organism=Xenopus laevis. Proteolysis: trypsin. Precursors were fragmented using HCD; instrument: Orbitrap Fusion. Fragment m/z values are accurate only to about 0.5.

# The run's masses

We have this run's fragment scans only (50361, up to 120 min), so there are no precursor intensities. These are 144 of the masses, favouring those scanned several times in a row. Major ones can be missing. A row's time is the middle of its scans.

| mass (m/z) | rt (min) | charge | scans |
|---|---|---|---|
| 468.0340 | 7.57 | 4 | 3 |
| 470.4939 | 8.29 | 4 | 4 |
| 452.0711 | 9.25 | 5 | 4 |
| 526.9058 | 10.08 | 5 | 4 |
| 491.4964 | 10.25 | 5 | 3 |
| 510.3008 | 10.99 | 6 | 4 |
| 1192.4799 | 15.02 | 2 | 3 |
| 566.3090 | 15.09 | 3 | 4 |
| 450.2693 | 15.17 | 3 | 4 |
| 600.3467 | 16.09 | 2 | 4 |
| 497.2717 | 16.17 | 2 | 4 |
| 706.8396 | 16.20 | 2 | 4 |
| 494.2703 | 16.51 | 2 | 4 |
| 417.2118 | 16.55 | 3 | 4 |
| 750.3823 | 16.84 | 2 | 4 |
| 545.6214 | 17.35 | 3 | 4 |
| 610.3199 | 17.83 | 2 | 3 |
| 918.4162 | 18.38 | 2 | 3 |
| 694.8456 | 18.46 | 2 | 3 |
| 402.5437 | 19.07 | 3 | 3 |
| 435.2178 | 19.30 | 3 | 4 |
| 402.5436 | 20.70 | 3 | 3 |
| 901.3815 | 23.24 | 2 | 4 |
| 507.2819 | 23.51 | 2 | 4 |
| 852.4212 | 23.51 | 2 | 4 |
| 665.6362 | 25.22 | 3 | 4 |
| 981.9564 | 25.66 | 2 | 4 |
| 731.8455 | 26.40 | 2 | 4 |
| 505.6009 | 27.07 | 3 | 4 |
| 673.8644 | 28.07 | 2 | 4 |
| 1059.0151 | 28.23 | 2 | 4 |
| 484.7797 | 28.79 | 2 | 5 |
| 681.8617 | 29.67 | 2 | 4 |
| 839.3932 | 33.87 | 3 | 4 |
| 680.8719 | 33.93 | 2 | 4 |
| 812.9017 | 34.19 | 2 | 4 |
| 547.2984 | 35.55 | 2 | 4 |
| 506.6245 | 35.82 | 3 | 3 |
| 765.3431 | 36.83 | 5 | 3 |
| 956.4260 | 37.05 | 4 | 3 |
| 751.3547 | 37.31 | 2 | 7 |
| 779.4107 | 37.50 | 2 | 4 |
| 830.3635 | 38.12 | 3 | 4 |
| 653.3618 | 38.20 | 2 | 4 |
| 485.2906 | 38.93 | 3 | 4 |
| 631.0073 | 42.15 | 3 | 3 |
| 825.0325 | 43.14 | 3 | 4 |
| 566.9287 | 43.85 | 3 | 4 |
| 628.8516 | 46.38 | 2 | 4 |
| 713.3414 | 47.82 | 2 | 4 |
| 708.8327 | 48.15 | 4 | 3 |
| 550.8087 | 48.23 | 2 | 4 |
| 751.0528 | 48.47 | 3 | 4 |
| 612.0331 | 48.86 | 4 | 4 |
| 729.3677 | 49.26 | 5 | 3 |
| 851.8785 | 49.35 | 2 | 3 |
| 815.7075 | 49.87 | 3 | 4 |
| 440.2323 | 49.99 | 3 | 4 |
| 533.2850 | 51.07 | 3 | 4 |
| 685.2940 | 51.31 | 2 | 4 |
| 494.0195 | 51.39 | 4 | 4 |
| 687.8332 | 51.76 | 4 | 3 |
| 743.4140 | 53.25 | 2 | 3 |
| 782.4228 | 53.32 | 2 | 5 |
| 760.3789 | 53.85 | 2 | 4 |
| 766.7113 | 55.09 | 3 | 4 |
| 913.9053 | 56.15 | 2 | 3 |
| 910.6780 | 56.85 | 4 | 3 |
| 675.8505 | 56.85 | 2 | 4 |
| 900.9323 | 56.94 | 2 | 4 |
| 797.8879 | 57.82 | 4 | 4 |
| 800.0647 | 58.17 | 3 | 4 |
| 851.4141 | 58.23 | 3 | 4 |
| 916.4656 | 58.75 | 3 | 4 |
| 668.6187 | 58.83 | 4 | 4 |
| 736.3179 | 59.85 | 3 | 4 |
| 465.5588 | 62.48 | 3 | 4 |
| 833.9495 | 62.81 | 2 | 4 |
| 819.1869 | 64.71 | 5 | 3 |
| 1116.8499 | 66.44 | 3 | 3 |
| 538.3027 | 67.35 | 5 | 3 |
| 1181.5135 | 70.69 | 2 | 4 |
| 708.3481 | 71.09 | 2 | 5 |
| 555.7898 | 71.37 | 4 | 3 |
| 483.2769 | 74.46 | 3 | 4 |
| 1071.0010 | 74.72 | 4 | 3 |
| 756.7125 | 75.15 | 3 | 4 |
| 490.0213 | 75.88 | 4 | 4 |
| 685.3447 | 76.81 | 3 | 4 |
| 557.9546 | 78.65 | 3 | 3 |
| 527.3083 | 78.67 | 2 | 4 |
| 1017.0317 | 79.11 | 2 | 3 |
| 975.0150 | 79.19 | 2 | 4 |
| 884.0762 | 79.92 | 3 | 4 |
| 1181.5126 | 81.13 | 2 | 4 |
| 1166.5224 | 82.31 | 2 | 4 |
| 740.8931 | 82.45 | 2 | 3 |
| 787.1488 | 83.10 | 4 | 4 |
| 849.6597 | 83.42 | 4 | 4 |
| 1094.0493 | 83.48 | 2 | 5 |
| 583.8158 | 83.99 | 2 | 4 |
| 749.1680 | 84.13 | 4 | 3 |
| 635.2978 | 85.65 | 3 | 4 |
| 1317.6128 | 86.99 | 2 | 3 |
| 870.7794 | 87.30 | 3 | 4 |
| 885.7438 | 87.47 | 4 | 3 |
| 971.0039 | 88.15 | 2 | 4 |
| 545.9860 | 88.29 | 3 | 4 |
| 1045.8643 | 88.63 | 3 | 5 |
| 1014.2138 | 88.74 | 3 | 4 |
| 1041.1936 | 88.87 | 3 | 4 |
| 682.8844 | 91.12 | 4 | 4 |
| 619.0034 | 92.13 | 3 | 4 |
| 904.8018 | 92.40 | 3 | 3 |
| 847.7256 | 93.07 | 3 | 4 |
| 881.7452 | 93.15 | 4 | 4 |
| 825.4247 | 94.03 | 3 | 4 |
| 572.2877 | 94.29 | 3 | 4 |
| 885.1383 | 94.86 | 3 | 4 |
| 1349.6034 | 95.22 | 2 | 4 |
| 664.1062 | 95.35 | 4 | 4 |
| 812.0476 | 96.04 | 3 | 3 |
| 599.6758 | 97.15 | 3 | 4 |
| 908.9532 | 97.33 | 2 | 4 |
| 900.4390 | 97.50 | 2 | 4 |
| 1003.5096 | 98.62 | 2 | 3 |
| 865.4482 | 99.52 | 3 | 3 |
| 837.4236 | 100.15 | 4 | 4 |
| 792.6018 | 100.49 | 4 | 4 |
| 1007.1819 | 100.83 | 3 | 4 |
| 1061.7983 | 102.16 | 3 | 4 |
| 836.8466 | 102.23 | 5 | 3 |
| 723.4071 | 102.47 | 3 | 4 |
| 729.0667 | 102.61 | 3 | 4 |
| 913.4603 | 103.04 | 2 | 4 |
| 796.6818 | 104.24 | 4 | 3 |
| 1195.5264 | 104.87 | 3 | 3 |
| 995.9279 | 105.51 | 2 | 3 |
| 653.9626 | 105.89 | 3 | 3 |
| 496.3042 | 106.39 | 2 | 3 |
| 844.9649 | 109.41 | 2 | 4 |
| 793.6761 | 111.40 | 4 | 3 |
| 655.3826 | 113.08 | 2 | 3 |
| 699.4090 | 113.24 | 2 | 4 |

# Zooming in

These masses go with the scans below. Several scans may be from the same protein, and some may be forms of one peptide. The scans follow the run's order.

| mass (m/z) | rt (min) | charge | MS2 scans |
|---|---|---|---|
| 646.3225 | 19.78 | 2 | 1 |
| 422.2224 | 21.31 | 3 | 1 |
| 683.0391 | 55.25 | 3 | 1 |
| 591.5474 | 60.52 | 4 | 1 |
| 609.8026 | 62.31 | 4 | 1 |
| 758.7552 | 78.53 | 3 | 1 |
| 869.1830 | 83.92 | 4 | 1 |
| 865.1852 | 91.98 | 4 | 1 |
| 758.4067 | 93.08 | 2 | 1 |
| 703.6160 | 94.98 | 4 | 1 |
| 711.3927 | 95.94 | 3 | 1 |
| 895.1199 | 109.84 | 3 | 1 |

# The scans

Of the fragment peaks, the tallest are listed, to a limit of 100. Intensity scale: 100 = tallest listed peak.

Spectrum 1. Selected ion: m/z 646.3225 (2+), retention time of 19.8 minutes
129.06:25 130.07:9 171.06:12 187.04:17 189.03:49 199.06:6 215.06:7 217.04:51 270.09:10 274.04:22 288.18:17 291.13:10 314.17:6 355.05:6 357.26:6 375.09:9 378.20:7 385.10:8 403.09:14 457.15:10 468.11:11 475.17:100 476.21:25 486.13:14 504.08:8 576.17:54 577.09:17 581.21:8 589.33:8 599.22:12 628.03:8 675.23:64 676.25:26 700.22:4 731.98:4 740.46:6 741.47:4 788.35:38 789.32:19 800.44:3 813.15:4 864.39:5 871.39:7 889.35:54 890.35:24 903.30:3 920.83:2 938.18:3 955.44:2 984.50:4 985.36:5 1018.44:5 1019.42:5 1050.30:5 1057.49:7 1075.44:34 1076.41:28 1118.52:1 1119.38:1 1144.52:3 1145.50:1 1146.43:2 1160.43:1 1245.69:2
Ion assignments: y1-H2O (129.06); y2-NH3 (187.04); a2 (189.03); b2-H2O (199.06); b2 (217.04); b3 (274.04); y3 (291.13); a4 (375.09); y4 (378.20); b4-H2O (385.10); b4 (403.09); y5-H2O (457.15); y5 (475.17); y5 isotope (476.21); b5-H2O (486.13); b5 (504.08); y6 (576.17); y6 isotope (577.09); b6-H2O (599.22); y7 (675.23); y7 isotope (676.25); y8 (788.35); y8 isotope (789.32); y9-H2O (871.39); y9 (889.35); y9 isotope (890.35); y10 (1018.44); y11-H2O (1057.49); y11 (1075.44); y11 isotope (1076.41)
Assignment: SEGETIVTPSSGK
Confidence in the match: 99%
Source protein: Coatomer subunit delta (XELAEV_18035401mg, A0A974HCE7)

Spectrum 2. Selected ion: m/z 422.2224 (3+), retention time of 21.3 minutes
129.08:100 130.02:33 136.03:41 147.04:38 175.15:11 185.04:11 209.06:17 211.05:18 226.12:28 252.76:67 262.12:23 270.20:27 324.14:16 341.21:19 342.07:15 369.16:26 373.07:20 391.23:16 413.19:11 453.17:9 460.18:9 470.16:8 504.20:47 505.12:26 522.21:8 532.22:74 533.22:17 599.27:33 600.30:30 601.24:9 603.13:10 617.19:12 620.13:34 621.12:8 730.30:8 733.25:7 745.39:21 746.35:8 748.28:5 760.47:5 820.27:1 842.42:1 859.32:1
Ion assignments: y1-H2O (129.08); immonium Y (136.03); y1 (147.04); b3 2+ (185.04); y2 (262.12); b2 (270.20); a3 (341.21); b3 (369.16); y3-H2O (373.07); y3 (391.23); y4 (505.12); b4 (532.22); b4 isotope (533.22); y5-NH3 (603.13); y5 (620.13); y5 isotope (621.12); y6 (733.25); b6 (760.47)
Assignment: IRVYIDNEDK
Confidence in the match: 99%
Source protein: Coatomer subunit delta (XELAEV_18035401mg, A0A974HCE7)

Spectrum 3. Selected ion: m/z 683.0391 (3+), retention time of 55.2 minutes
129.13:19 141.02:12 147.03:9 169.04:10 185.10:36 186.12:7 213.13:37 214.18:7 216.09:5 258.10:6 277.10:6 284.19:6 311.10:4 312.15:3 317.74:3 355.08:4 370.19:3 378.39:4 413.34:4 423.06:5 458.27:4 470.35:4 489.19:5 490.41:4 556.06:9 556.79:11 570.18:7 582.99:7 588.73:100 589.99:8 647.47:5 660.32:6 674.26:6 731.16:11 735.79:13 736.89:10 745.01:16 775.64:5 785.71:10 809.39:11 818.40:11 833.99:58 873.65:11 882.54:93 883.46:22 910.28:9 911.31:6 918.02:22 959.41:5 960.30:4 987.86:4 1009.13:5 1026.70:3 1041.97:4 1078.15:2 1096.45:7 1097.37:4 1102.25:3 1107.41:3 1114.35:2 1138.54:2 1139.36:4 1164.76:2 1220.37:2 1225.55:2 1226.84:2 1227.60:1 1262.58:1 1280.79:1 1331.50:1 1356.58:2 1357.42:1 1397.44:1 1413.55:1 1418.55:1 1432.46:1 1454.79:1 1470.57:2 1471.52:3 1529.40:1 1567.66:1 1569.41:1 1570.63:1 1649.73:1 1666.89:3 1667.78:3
Ion assignments: y1-H2O (129.13); y1 (147.03); a2 (185.10); b2 (213.13); y2-H2O (258.10); b3 (284.19); y15 3+ (588.73); y5 (660.32); b7-NH3 (674.26); y12 2+ (735.79); y13 2+ (785.71); y14 2+ (833.99); y15-H2O 2+ (873.65); y15 2+ (882.54); y7 (910.28); y7 isotope (911.31); y16 2+ (918.02); y9 (1096.45); y9 isotope (1097.37); y10 (1225.55); y11 (1356.58); y11 isotope (1357.42); y12 (1470.57); y14 (1666.89); y14 isotope (1667.78)
Assignment: VLAPPVNMESVHLRVEEK
Confidence in the match: 99%
Source protein: Coatomer subunit delta (XELAEV_18035401mg, A0A974HCE7)

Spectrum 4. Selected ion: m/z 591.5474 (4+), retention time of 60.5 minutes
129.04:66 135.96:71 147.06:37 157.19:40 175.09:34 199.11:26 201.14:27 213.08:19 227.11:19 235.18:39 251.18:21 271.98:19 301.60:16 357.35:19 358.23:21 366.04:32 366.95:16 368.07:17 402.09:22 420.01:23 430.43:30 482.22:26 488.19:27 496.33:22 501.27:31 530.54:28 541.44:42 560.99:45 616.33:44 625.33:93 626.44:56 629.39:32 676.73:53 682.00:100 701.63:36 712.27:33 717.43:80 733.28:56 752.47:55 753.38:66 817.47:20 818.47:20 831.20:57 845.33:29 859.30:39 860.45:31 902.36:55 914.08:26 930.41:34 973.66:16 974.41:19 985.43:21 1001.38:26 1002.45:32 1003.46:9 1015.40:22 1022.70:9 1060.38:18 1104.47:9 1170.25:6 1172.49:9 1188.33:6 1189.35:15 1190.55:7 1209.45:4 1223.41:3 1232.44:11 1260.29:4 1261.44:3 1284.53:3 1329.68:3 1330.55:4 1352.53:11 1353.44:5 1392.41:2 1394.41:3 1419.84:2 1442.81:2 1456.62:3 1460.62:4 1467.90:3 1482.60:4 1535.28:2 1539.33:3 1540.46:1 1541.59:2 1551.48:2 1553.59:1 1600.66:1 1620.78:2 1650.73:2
Ion assignments: immonium Y (135.96); y1-H2O (157.19); y1 (175.09); a2 (235.18); b6 2+ or y6 2+ (366.04); b3-NH3 (402.09); b7 2+ (430.43); a4 (488.19); y8 2+ or y13-H2O 3+ (496.33); b9 2+ (501.27); y9 2+ (560.99); y10 2+ (625.33); b5 (629.39); y11 2+ (682.00); b6-H2O (712.27); y12 2+ (717.43); b13 2+ (752.47); y14 2+ (817.47); b7 (859.30); b8 (930.41); y8-NH3 (974.41); b9 (1001.38); y10-NH3 (1232.44)
Assignment: YVRPLTEAAIEEMERDGVER
Confidence in the match: 99%
Source protein: Ferrochelatase, mitochondrial (fech, O57478)

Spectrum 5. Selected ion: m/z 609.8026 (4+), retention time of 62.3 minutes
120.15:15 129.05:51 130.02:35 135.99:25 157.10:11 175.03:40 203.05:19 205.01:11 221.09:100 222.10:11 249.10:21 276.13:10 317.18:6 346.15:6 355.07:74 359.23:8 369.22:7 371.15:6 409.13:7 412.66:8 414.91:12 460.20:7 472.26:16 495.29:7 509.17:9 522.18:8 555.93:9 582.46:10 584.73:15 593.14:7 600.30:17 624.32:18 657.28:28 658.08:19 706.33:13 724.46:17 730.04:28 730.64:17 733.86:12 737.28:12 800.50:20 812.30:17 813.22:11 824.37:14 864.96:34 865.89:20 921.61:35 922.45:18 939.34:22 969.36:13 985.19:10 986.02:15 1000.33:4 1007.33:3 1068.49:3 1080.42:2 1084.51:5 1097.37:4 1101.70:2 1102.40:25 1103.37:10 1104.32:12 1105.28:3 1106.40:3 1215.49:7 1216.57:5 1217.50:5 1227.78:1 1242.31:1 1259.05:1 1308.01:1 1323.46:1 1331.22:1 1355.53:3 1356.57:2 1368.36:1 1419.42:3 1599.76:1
Ion assignments: immonium F (120.15); y1-H2O (157.10); y1 (175.03); a2 (221.09); b2 (249.10); b6 2+ (355.07); y3 (359.23); y6 2+ (369.22); y4 (472.26); y5-H2O (582.46); y5 (600.30); y16 3+ (657.28); y17 3+ (706.33); y18 3+ (730.04); y6 (737.28); y13 2+ (800.50); y14 2+ (864.96); y15 2+ (921.61); y8 (969.36); y16 2+ (985.19); y9-NH3 (1080.42); y9 (1097.37); y11 (1355.53); y11 isotope (1356.57); y13 (1599.76)
Assignment: TFAFKIEDEEEKCEHQLALR
Confidence in the match: 99%
Source protein: Nucleoplasmin (XELAEV_18020197mg, A0A974D7D2)

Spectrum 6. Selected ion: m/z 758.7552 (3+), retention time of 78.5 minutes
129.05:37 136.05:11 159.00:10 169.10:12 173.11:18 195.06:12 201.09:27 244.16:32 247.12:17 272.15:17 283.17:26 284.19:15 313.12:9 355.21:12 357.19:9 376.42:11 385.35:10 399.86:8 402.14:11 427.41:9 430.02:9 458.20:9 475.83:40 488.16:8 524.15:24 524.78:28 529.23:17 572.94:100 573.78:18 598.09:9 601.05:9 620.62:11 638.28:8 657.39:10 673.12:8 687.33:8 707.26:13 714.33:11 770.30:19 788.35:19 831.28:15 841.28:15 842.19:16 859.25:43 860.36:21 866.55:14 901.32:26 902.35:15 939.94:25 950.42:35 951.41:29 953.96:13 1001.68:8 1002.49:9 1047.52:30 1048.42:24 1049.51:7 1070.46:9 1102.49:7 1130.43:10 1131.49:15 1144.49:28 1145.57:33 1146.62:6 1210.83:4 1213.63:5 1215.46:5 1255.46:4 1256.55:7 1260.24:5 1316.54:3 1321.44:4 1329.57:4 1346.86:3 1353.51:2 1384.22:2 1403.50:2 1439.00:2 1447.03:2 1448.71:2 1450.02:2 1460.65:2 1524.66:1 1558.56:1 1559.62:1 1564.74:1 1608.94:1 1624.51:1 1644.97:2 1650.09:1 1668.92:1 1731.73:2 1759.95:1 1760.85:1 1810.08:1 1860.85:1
Ion assignments: y1-H2O (129.05); a2 (173.11); b2 (201.09); y2 (244.16); b3 (272.15); y3 (357.19); y8 2+ (427.41); y9 2+ (475.83); y10 2+ (524.78); y11 2+ (572.94); y9 (950.42); y20 2+ (953.96); y21 2+ (1002.49); y10 (1047.52); y10 isotope (1048.42); a13 (1102.49); b13 (1130.43); y11 (1144.49); y15 (1460.65); b19 (1759.95); b19 isotope (1760.85)
Assignment: SLAPPPGPPGSTAPPPPLQSALPK
Confidence in the match: 99%
Source protein: Protein transport protein Sec24A (sec24a.L, A0A974HSI1)

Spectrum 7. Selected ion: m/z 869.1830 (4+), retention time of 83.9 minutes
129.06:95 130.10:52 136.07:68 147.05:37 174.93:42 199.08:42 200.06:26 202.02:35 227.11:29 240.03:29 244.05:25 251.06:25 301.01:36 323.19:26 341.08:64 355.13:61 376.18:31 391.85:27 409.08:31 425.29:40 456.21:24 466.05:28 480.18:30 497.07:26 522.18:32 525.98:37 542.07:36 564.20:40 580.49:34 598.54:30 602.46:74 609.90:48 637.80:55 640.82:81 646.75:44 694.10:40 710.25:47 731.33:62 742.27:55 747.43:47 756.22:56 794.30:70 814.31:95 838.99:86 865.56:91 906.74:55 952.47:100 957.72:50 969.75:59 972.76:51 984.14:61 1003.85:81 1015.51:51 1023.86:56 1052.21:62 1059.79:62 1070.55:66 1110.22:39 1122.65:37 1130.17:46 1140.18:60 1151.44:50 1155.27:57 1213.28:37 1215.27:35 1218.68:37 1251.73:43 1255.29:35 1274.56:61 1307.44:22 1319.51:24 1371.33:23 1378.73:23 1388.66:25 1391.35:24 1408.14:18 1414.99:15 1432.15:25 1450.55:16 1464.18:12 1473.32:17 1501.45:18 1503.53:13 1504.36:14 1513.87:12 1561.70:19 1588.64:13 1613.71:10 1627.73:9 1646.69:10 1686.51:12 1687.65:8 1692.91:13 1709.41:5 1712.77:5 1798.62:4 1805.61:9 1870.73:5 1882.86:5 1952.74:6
Ion assignments: y1-H2O (129.06); y1 (147.05); b5 2+ (251.06); y3 (376.18); b11 2+ (497.07); b12 2+ (525.98); y5 (602.46); y11 2+ (637.80); y6 (731.33); y8 (957.72); y29 3+ (972.76); y19 2+ (1023.86); b25 2+ (1151.44); y11 (1274.56); y26-H2O 2+ or y26-NH3 2+ (1319.51); b33 2+ (1613.71)
Assignment: KAPGFGGFGSSGGSSM[Oxidation]SNSAVSLITDTIIEPEKTK
Confidence in the match: 99%
Source protein: Coatomer subunit delta (XELAEV_18035401mg, A0A974HCE7)

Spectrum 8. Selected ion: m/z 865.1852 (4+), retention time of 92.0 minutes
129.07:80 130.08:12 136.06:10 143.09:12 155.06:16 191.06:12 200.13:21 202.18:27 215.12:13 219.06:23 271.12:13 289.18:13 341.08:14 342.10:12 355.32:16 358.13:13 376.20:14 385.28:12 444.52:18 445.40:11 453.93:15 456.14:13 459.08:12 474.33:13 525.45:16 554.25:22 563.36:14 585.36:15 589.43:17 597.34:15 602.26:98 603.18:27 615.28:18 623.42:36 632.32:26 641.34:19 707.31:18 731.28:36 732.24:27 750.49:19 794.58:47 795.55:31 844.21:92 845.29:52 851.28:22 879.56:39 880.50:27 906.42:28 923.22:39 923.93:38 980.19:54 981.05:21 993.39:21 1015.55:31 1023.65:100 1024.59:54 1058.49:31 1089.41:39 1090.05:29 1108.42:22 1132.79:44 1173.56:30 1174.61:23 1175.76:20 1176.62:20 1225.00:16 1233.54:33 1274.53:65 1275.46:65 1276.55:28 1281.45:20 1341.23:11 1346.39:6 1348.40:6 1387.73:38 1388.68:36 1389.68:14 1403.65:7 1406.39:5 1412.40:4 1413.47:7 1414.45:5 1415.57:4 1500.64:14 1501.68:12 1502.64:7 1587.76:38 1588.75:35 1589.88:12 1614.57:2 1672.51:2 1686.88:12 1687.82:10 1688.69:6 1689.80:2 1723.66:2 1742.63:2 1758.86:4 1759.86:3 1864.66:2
Compared with scan 7, this peptide measures about 15.99 Da lighter. The peaks in common include that scan's y3, y5, y6, y11 and y19 2+.
Ion assignments: y1-H2O (129.07); b2 (200.13); y3-H2O (358.13); y3 (376.20); b10 2+ (453.93); b13 2+ (554.25); y5 (602.26); y5 isotope (603.18); b7 (615.28); b15 2+ (641.34); y6 (731.28); b17 2+ (750.49); y14 2+ (794.58); y7 or y15 2+ (844.21); b19 2+ or y25 3+ (851.28); y16 2+ (879.56); b10 (906.42); y17 2+ (923.22); y18 2+ (980.19); b11 (993.39); y19 2+ (1023.65); y9 (1058.49); b13-H2O or y20 2+ (1089.41); y21 2+ (1132.79); y10 (1173.56); y10 isotope (1174.61); y24 2+ (1233.54); y11 (1274.53); y11 isotope (1275.46); b15 (1281.45); y27 2+ (1348.40); y12 (1387.73); y12 isotope (1388.68); b16 (1412.40); y13 (1500.64); y13 isotope (1501.68); y14 (1587.76); y14 isotope (1588.75); y15 (1686.88); y15 isotope (1687.82)
Assignment: KAPGFGGFGSSGGSSMSNSAVSLITDTIIEPEKTK
Confidence in the match: 99%
Source protein: Coatomer subunit delta (XELAEV_18035401mg, A0A974HCE7)

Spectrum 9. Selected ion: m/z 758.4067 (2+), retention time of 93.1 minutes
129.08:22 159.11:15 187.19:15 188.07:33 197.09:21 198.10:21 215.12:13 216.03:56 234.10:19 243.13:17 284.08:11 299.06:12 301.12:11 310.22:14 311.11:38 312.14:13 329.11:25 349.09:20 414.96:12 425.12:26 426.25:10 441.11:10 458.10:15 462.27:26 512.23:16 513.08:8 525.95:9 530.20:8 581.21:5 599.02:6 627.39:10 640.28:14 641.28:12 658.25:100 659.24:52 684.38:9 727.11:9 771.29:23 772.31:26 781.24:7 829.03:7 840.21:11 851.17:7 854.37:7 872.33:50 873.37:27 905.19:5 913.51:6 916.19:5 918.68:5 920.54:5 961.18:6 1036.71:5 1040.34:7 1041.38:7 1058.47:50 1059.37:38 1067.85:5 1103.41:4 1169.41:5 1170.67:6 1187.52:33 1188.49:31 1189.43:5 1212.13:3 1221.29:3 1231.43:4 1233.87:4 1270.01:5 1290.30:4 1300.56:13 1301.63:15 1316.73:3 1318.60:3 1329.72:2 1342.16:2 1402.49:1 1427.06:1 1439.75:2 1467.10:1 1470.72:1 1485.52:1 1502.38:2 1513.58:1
Ion assignments: y1-H2O (129.08); immonium W (159.11); a2 (188.07); b2-H2O (198.10); b2 (216.03); y2 (234.10); a3 (301.12); b3-H2O (311.11); b3 (329.11); y3 (349.09); b4-NH3 (441.11); b4 (458.10); y4 (462.27); y6-H2O (640.28); y6 (658.25); y6 isotope (659.24); y7 (771.29); y8-H2O (854.37); y8 (872.33); y8 isotope (873.37); y9 (1058.47); y9 isotope (1059.37); y10-NH3 (1170.67); y10 (1187.52); y10 isotope (1188.49); y11 (1300.56)
Assignment: NTLEWTLPVIDSK
Confidence in the match: 99%
Source protein: Coatomer subunit delta (XELAEV_18035401mg, A0A974HCE7)

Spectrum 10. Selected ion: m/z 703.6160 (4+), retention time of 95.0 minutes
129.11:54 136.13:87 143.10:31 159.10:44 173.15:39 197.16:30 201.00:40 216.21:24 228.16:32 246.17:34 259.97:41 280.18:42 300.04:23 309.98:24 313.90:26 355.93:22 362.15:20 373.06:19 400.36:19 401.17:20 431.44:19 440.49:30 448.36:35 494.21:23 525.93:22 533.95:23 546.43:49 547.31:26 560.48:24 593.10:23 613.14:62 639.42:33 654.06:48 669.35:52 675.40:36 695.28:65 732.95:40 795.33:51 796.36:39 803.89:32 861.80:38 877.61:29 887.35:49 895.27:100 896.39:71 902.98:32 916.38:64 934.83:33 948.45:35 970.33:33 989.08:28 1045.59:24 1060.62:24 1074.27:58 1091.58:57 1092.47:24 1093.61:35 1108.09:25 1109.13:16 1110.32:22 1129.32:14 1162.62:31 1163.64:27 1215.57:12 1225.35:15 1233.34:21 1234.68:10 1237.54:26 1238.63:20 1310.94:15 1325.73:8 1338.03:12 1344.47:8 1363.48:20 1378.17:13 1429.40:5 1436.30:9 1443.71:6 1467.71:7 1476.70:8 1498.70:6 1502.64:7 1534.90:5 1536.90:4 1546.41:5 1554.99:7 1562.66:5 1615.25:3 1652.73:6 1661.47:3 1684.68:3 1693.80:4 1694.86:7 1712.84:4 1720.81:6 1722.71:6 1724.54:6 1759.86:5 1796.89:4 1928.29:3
Ion assignments: y1-H2O (129.11); b2 (159.10); b3 (246.17); y3 (362.15); y8 2+ (448.36); y10 2+ (546.43); y6 (695.28); y8 (895.27); y8 isotope (896.39); y18 2+ (989.08); y19 2+ (1045.59); y10 (1091.58); y10 isotope (1092.47); b21-H2O 2+ (1093.61); y21 2+ (1162.62); b23 2+ (1225.35); y15-H2O (1693.80); y15-NH3 (1694.86); b16 (1720.81)
Assignment: TGSLEFSIAGHPNDFFPVTVSFVSKK
Confidence in the match: 90%
Source protein: Coatomer subunit delta (XELAEV_18035401mg, A0A974HCE7)

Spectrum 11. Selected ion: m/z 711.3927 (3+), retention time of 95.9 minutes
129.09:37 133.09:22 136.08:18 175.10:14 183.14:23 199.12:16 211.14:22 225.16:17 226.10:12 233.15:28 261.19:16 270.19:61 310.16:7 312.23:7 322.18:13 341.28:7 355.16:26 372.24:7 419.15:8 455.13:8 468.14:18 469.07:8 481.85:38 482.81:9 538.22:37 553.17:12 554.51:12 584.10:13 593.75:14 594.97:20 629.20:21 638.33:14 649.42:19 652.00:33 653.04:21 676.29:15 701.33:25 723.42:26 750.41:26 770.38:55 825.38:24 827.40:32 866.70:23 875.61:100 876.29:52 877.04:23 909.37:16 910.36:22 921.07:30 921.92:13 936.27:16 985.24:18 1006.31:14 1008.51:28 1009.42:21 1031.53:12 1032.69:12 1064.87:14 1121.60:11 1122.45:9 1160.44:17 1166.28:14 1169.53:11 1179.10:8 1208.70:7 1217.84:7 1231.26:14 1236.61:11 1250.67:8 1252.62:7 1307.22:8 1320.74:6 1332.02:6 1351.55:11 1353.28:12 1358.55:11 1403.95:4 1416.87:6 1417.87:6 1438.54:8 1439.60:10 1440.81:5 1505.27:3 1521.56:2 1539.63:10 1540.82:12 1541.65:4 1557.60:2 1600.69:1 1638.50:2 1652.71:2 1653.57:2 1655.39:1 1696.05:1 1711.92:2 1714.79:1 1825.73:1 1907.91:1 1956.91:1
Ion assignments: a2 (129.09); immonium Y (136.08); y1 (175.10); b3 (270.19); y7 2+ (455.13); y4 (553.17); y15 3+ (584.10); y5-NH3 (649.42); y11 2+ (676.29); y13 2+ (770.38); y14 2+ (827.40); y15-H2O 2+ (866.70); y15 2+ (875.61); y7 (909.37); b17 2+ (936.27); y8 (1008.51); y8 isotope (1009.42); y9 (1121.60); y9 isotope (1122.45); y10 (1236.61); b13-H2O (1320.74); y11 (1351.55); y12 (1438.54); y13 (1539.63); y14 (1652.71); y14 isotope (1653.57)
Assignment: VGLIPLTSDDIVDKLQYSR
Confidence in the match: 99%
Source protein: DNA-directed RNA polymerase II subunit RPB3 (polr2c.S, Q6IRR3)

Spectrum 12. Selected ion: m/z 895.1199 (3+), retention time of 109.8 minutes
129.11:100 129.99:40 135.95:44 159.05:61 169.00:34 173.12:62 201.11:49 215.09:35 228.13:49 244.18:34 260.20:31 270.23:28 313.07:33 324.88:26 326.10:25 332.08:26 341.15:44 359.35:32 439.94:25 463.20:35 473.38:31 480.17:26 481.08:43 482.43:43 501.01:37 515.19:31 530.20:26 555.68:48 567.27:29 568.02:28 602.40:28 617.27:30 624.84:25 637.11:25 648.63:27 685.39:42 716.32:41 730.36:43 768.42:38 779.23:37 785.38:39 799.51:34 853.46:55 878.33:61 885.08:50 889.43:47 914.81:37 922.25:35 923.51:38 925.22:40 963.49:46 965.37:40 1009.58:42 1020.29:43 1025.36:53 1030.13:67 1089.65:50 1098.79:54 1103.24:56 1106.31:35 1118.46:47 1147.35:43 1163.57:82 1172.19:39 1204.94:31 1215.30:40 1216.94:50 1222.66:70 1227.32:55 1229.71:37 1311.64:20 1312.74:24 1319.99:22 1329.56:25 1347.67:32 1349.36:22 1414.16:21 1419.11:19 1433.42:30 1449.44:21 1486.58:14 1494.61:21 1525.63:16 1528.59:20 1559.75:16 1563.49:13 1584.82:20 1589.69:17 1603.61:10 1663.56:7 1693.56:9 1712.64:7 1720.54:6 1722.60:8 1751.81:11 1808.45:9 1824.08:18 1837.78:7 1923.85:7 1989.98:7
Against scan 10, this peptide measures about 128.10 Da lighter. The peaks in common include scan 10's b2 and b16. Shifted by that mass, divided by the ion's charge: scan 10's y6 to 567.27 (y5 here), y18 2+ to 925.22 (y17 2+ here), y21 2+ to 1098.79 (y20 2+ here).
Ion assignments: y1-H2O (129.11); b2 (159.05); b4-H2O (341.15); b4 (359.35); y4 (480.17); y9 2+ or b10 2+ (482.43); y5 (567.27); y17 3+ or b6-H2O (617.27); y17 2+ (925.22); y9 or b10 (963.49); b19 2+ (1009.58); y19 2+ (1025.36); y20 2+ (1098.79); y21 2+ (1163.57); b13 (1311.64); y13 (1486.58); b16 (1720.54); a19 (1989.98)
Assignment: TGSLEFSIAGHPNDFFPVTVSFVSK
Confidence in the match: 99%
Source protein: Coatomer subunit delta (XELAEV_18035401mg, A0A974HCE7)

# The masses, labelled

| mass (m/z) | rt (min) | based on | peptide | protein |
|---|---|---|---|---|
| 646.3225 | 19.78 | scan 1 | SEGETIVTPSSGK | Coatomer subunit delta (A0A974HCE7) |
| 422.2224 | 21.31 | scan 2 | IRVYIDNEDK | Coatomer subunit delta (A0A974HCE7) |
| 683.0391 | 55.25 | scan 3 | VLAPPVNMESVHLRVEEK | Coatomer subunit delta (A0A974HCE7) |
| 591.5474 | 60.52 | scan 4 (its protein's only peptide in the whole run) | YVRPLTEAAIEEMERDGVER | fech (rests on one peptide) |
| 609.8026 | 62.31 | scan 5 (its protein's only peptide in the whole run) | TFAFKIEDEEEKCEHQLALR | Nucleoplasmin (A0A974D7D2) (rests on one peptide) |
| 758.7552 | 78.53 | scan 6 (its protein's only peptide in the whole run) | SLAPPPGPPGSTAPPPPLQSALPK | sec24a.L (rests on one peptide) |
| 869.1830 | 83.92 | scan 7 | KAPGFGGFGSSGGSSM[Oxidation]SNSAVSLITDTIIEPEKTK | Coatomer subunit delta (A0A974HCE7) |
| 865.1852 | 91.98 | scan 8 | KAPGFGGFGSSGGSSMSNSAVSLITDTIIEPEKTK | Coatomer subunit delta (A0A974HCE7) |
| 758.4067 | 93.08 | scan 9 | NTLEWTLPVIDSK | Coatomer subunit delta (A0A974HCE7) |
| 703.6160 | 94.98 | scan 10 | TGSLEFSIAGHPNDFFPVTVSFVSKK | Coatomer subunit delta (A0A974HCE7) |
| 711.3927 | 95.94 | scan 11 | VGLIPLTSDDIVDKLQYSR | polr2c.S |
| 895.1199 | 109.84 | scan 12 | TGSLEFSIAGHPNDFFPVTVSFVSK | Coatomer subunit delta (A0A974HCE7) |

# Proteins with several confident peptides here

- Scans 1, 2, 3, 7, 8, 9, 10 and 12: 7 peptides of Coatomer subunit delta (XELAEV_18035401mg, A0A974HCE7). These scans cover residues 180-214, 247-259, 267-284, 316-325, 439-451 and 454-479 of its 514 residues.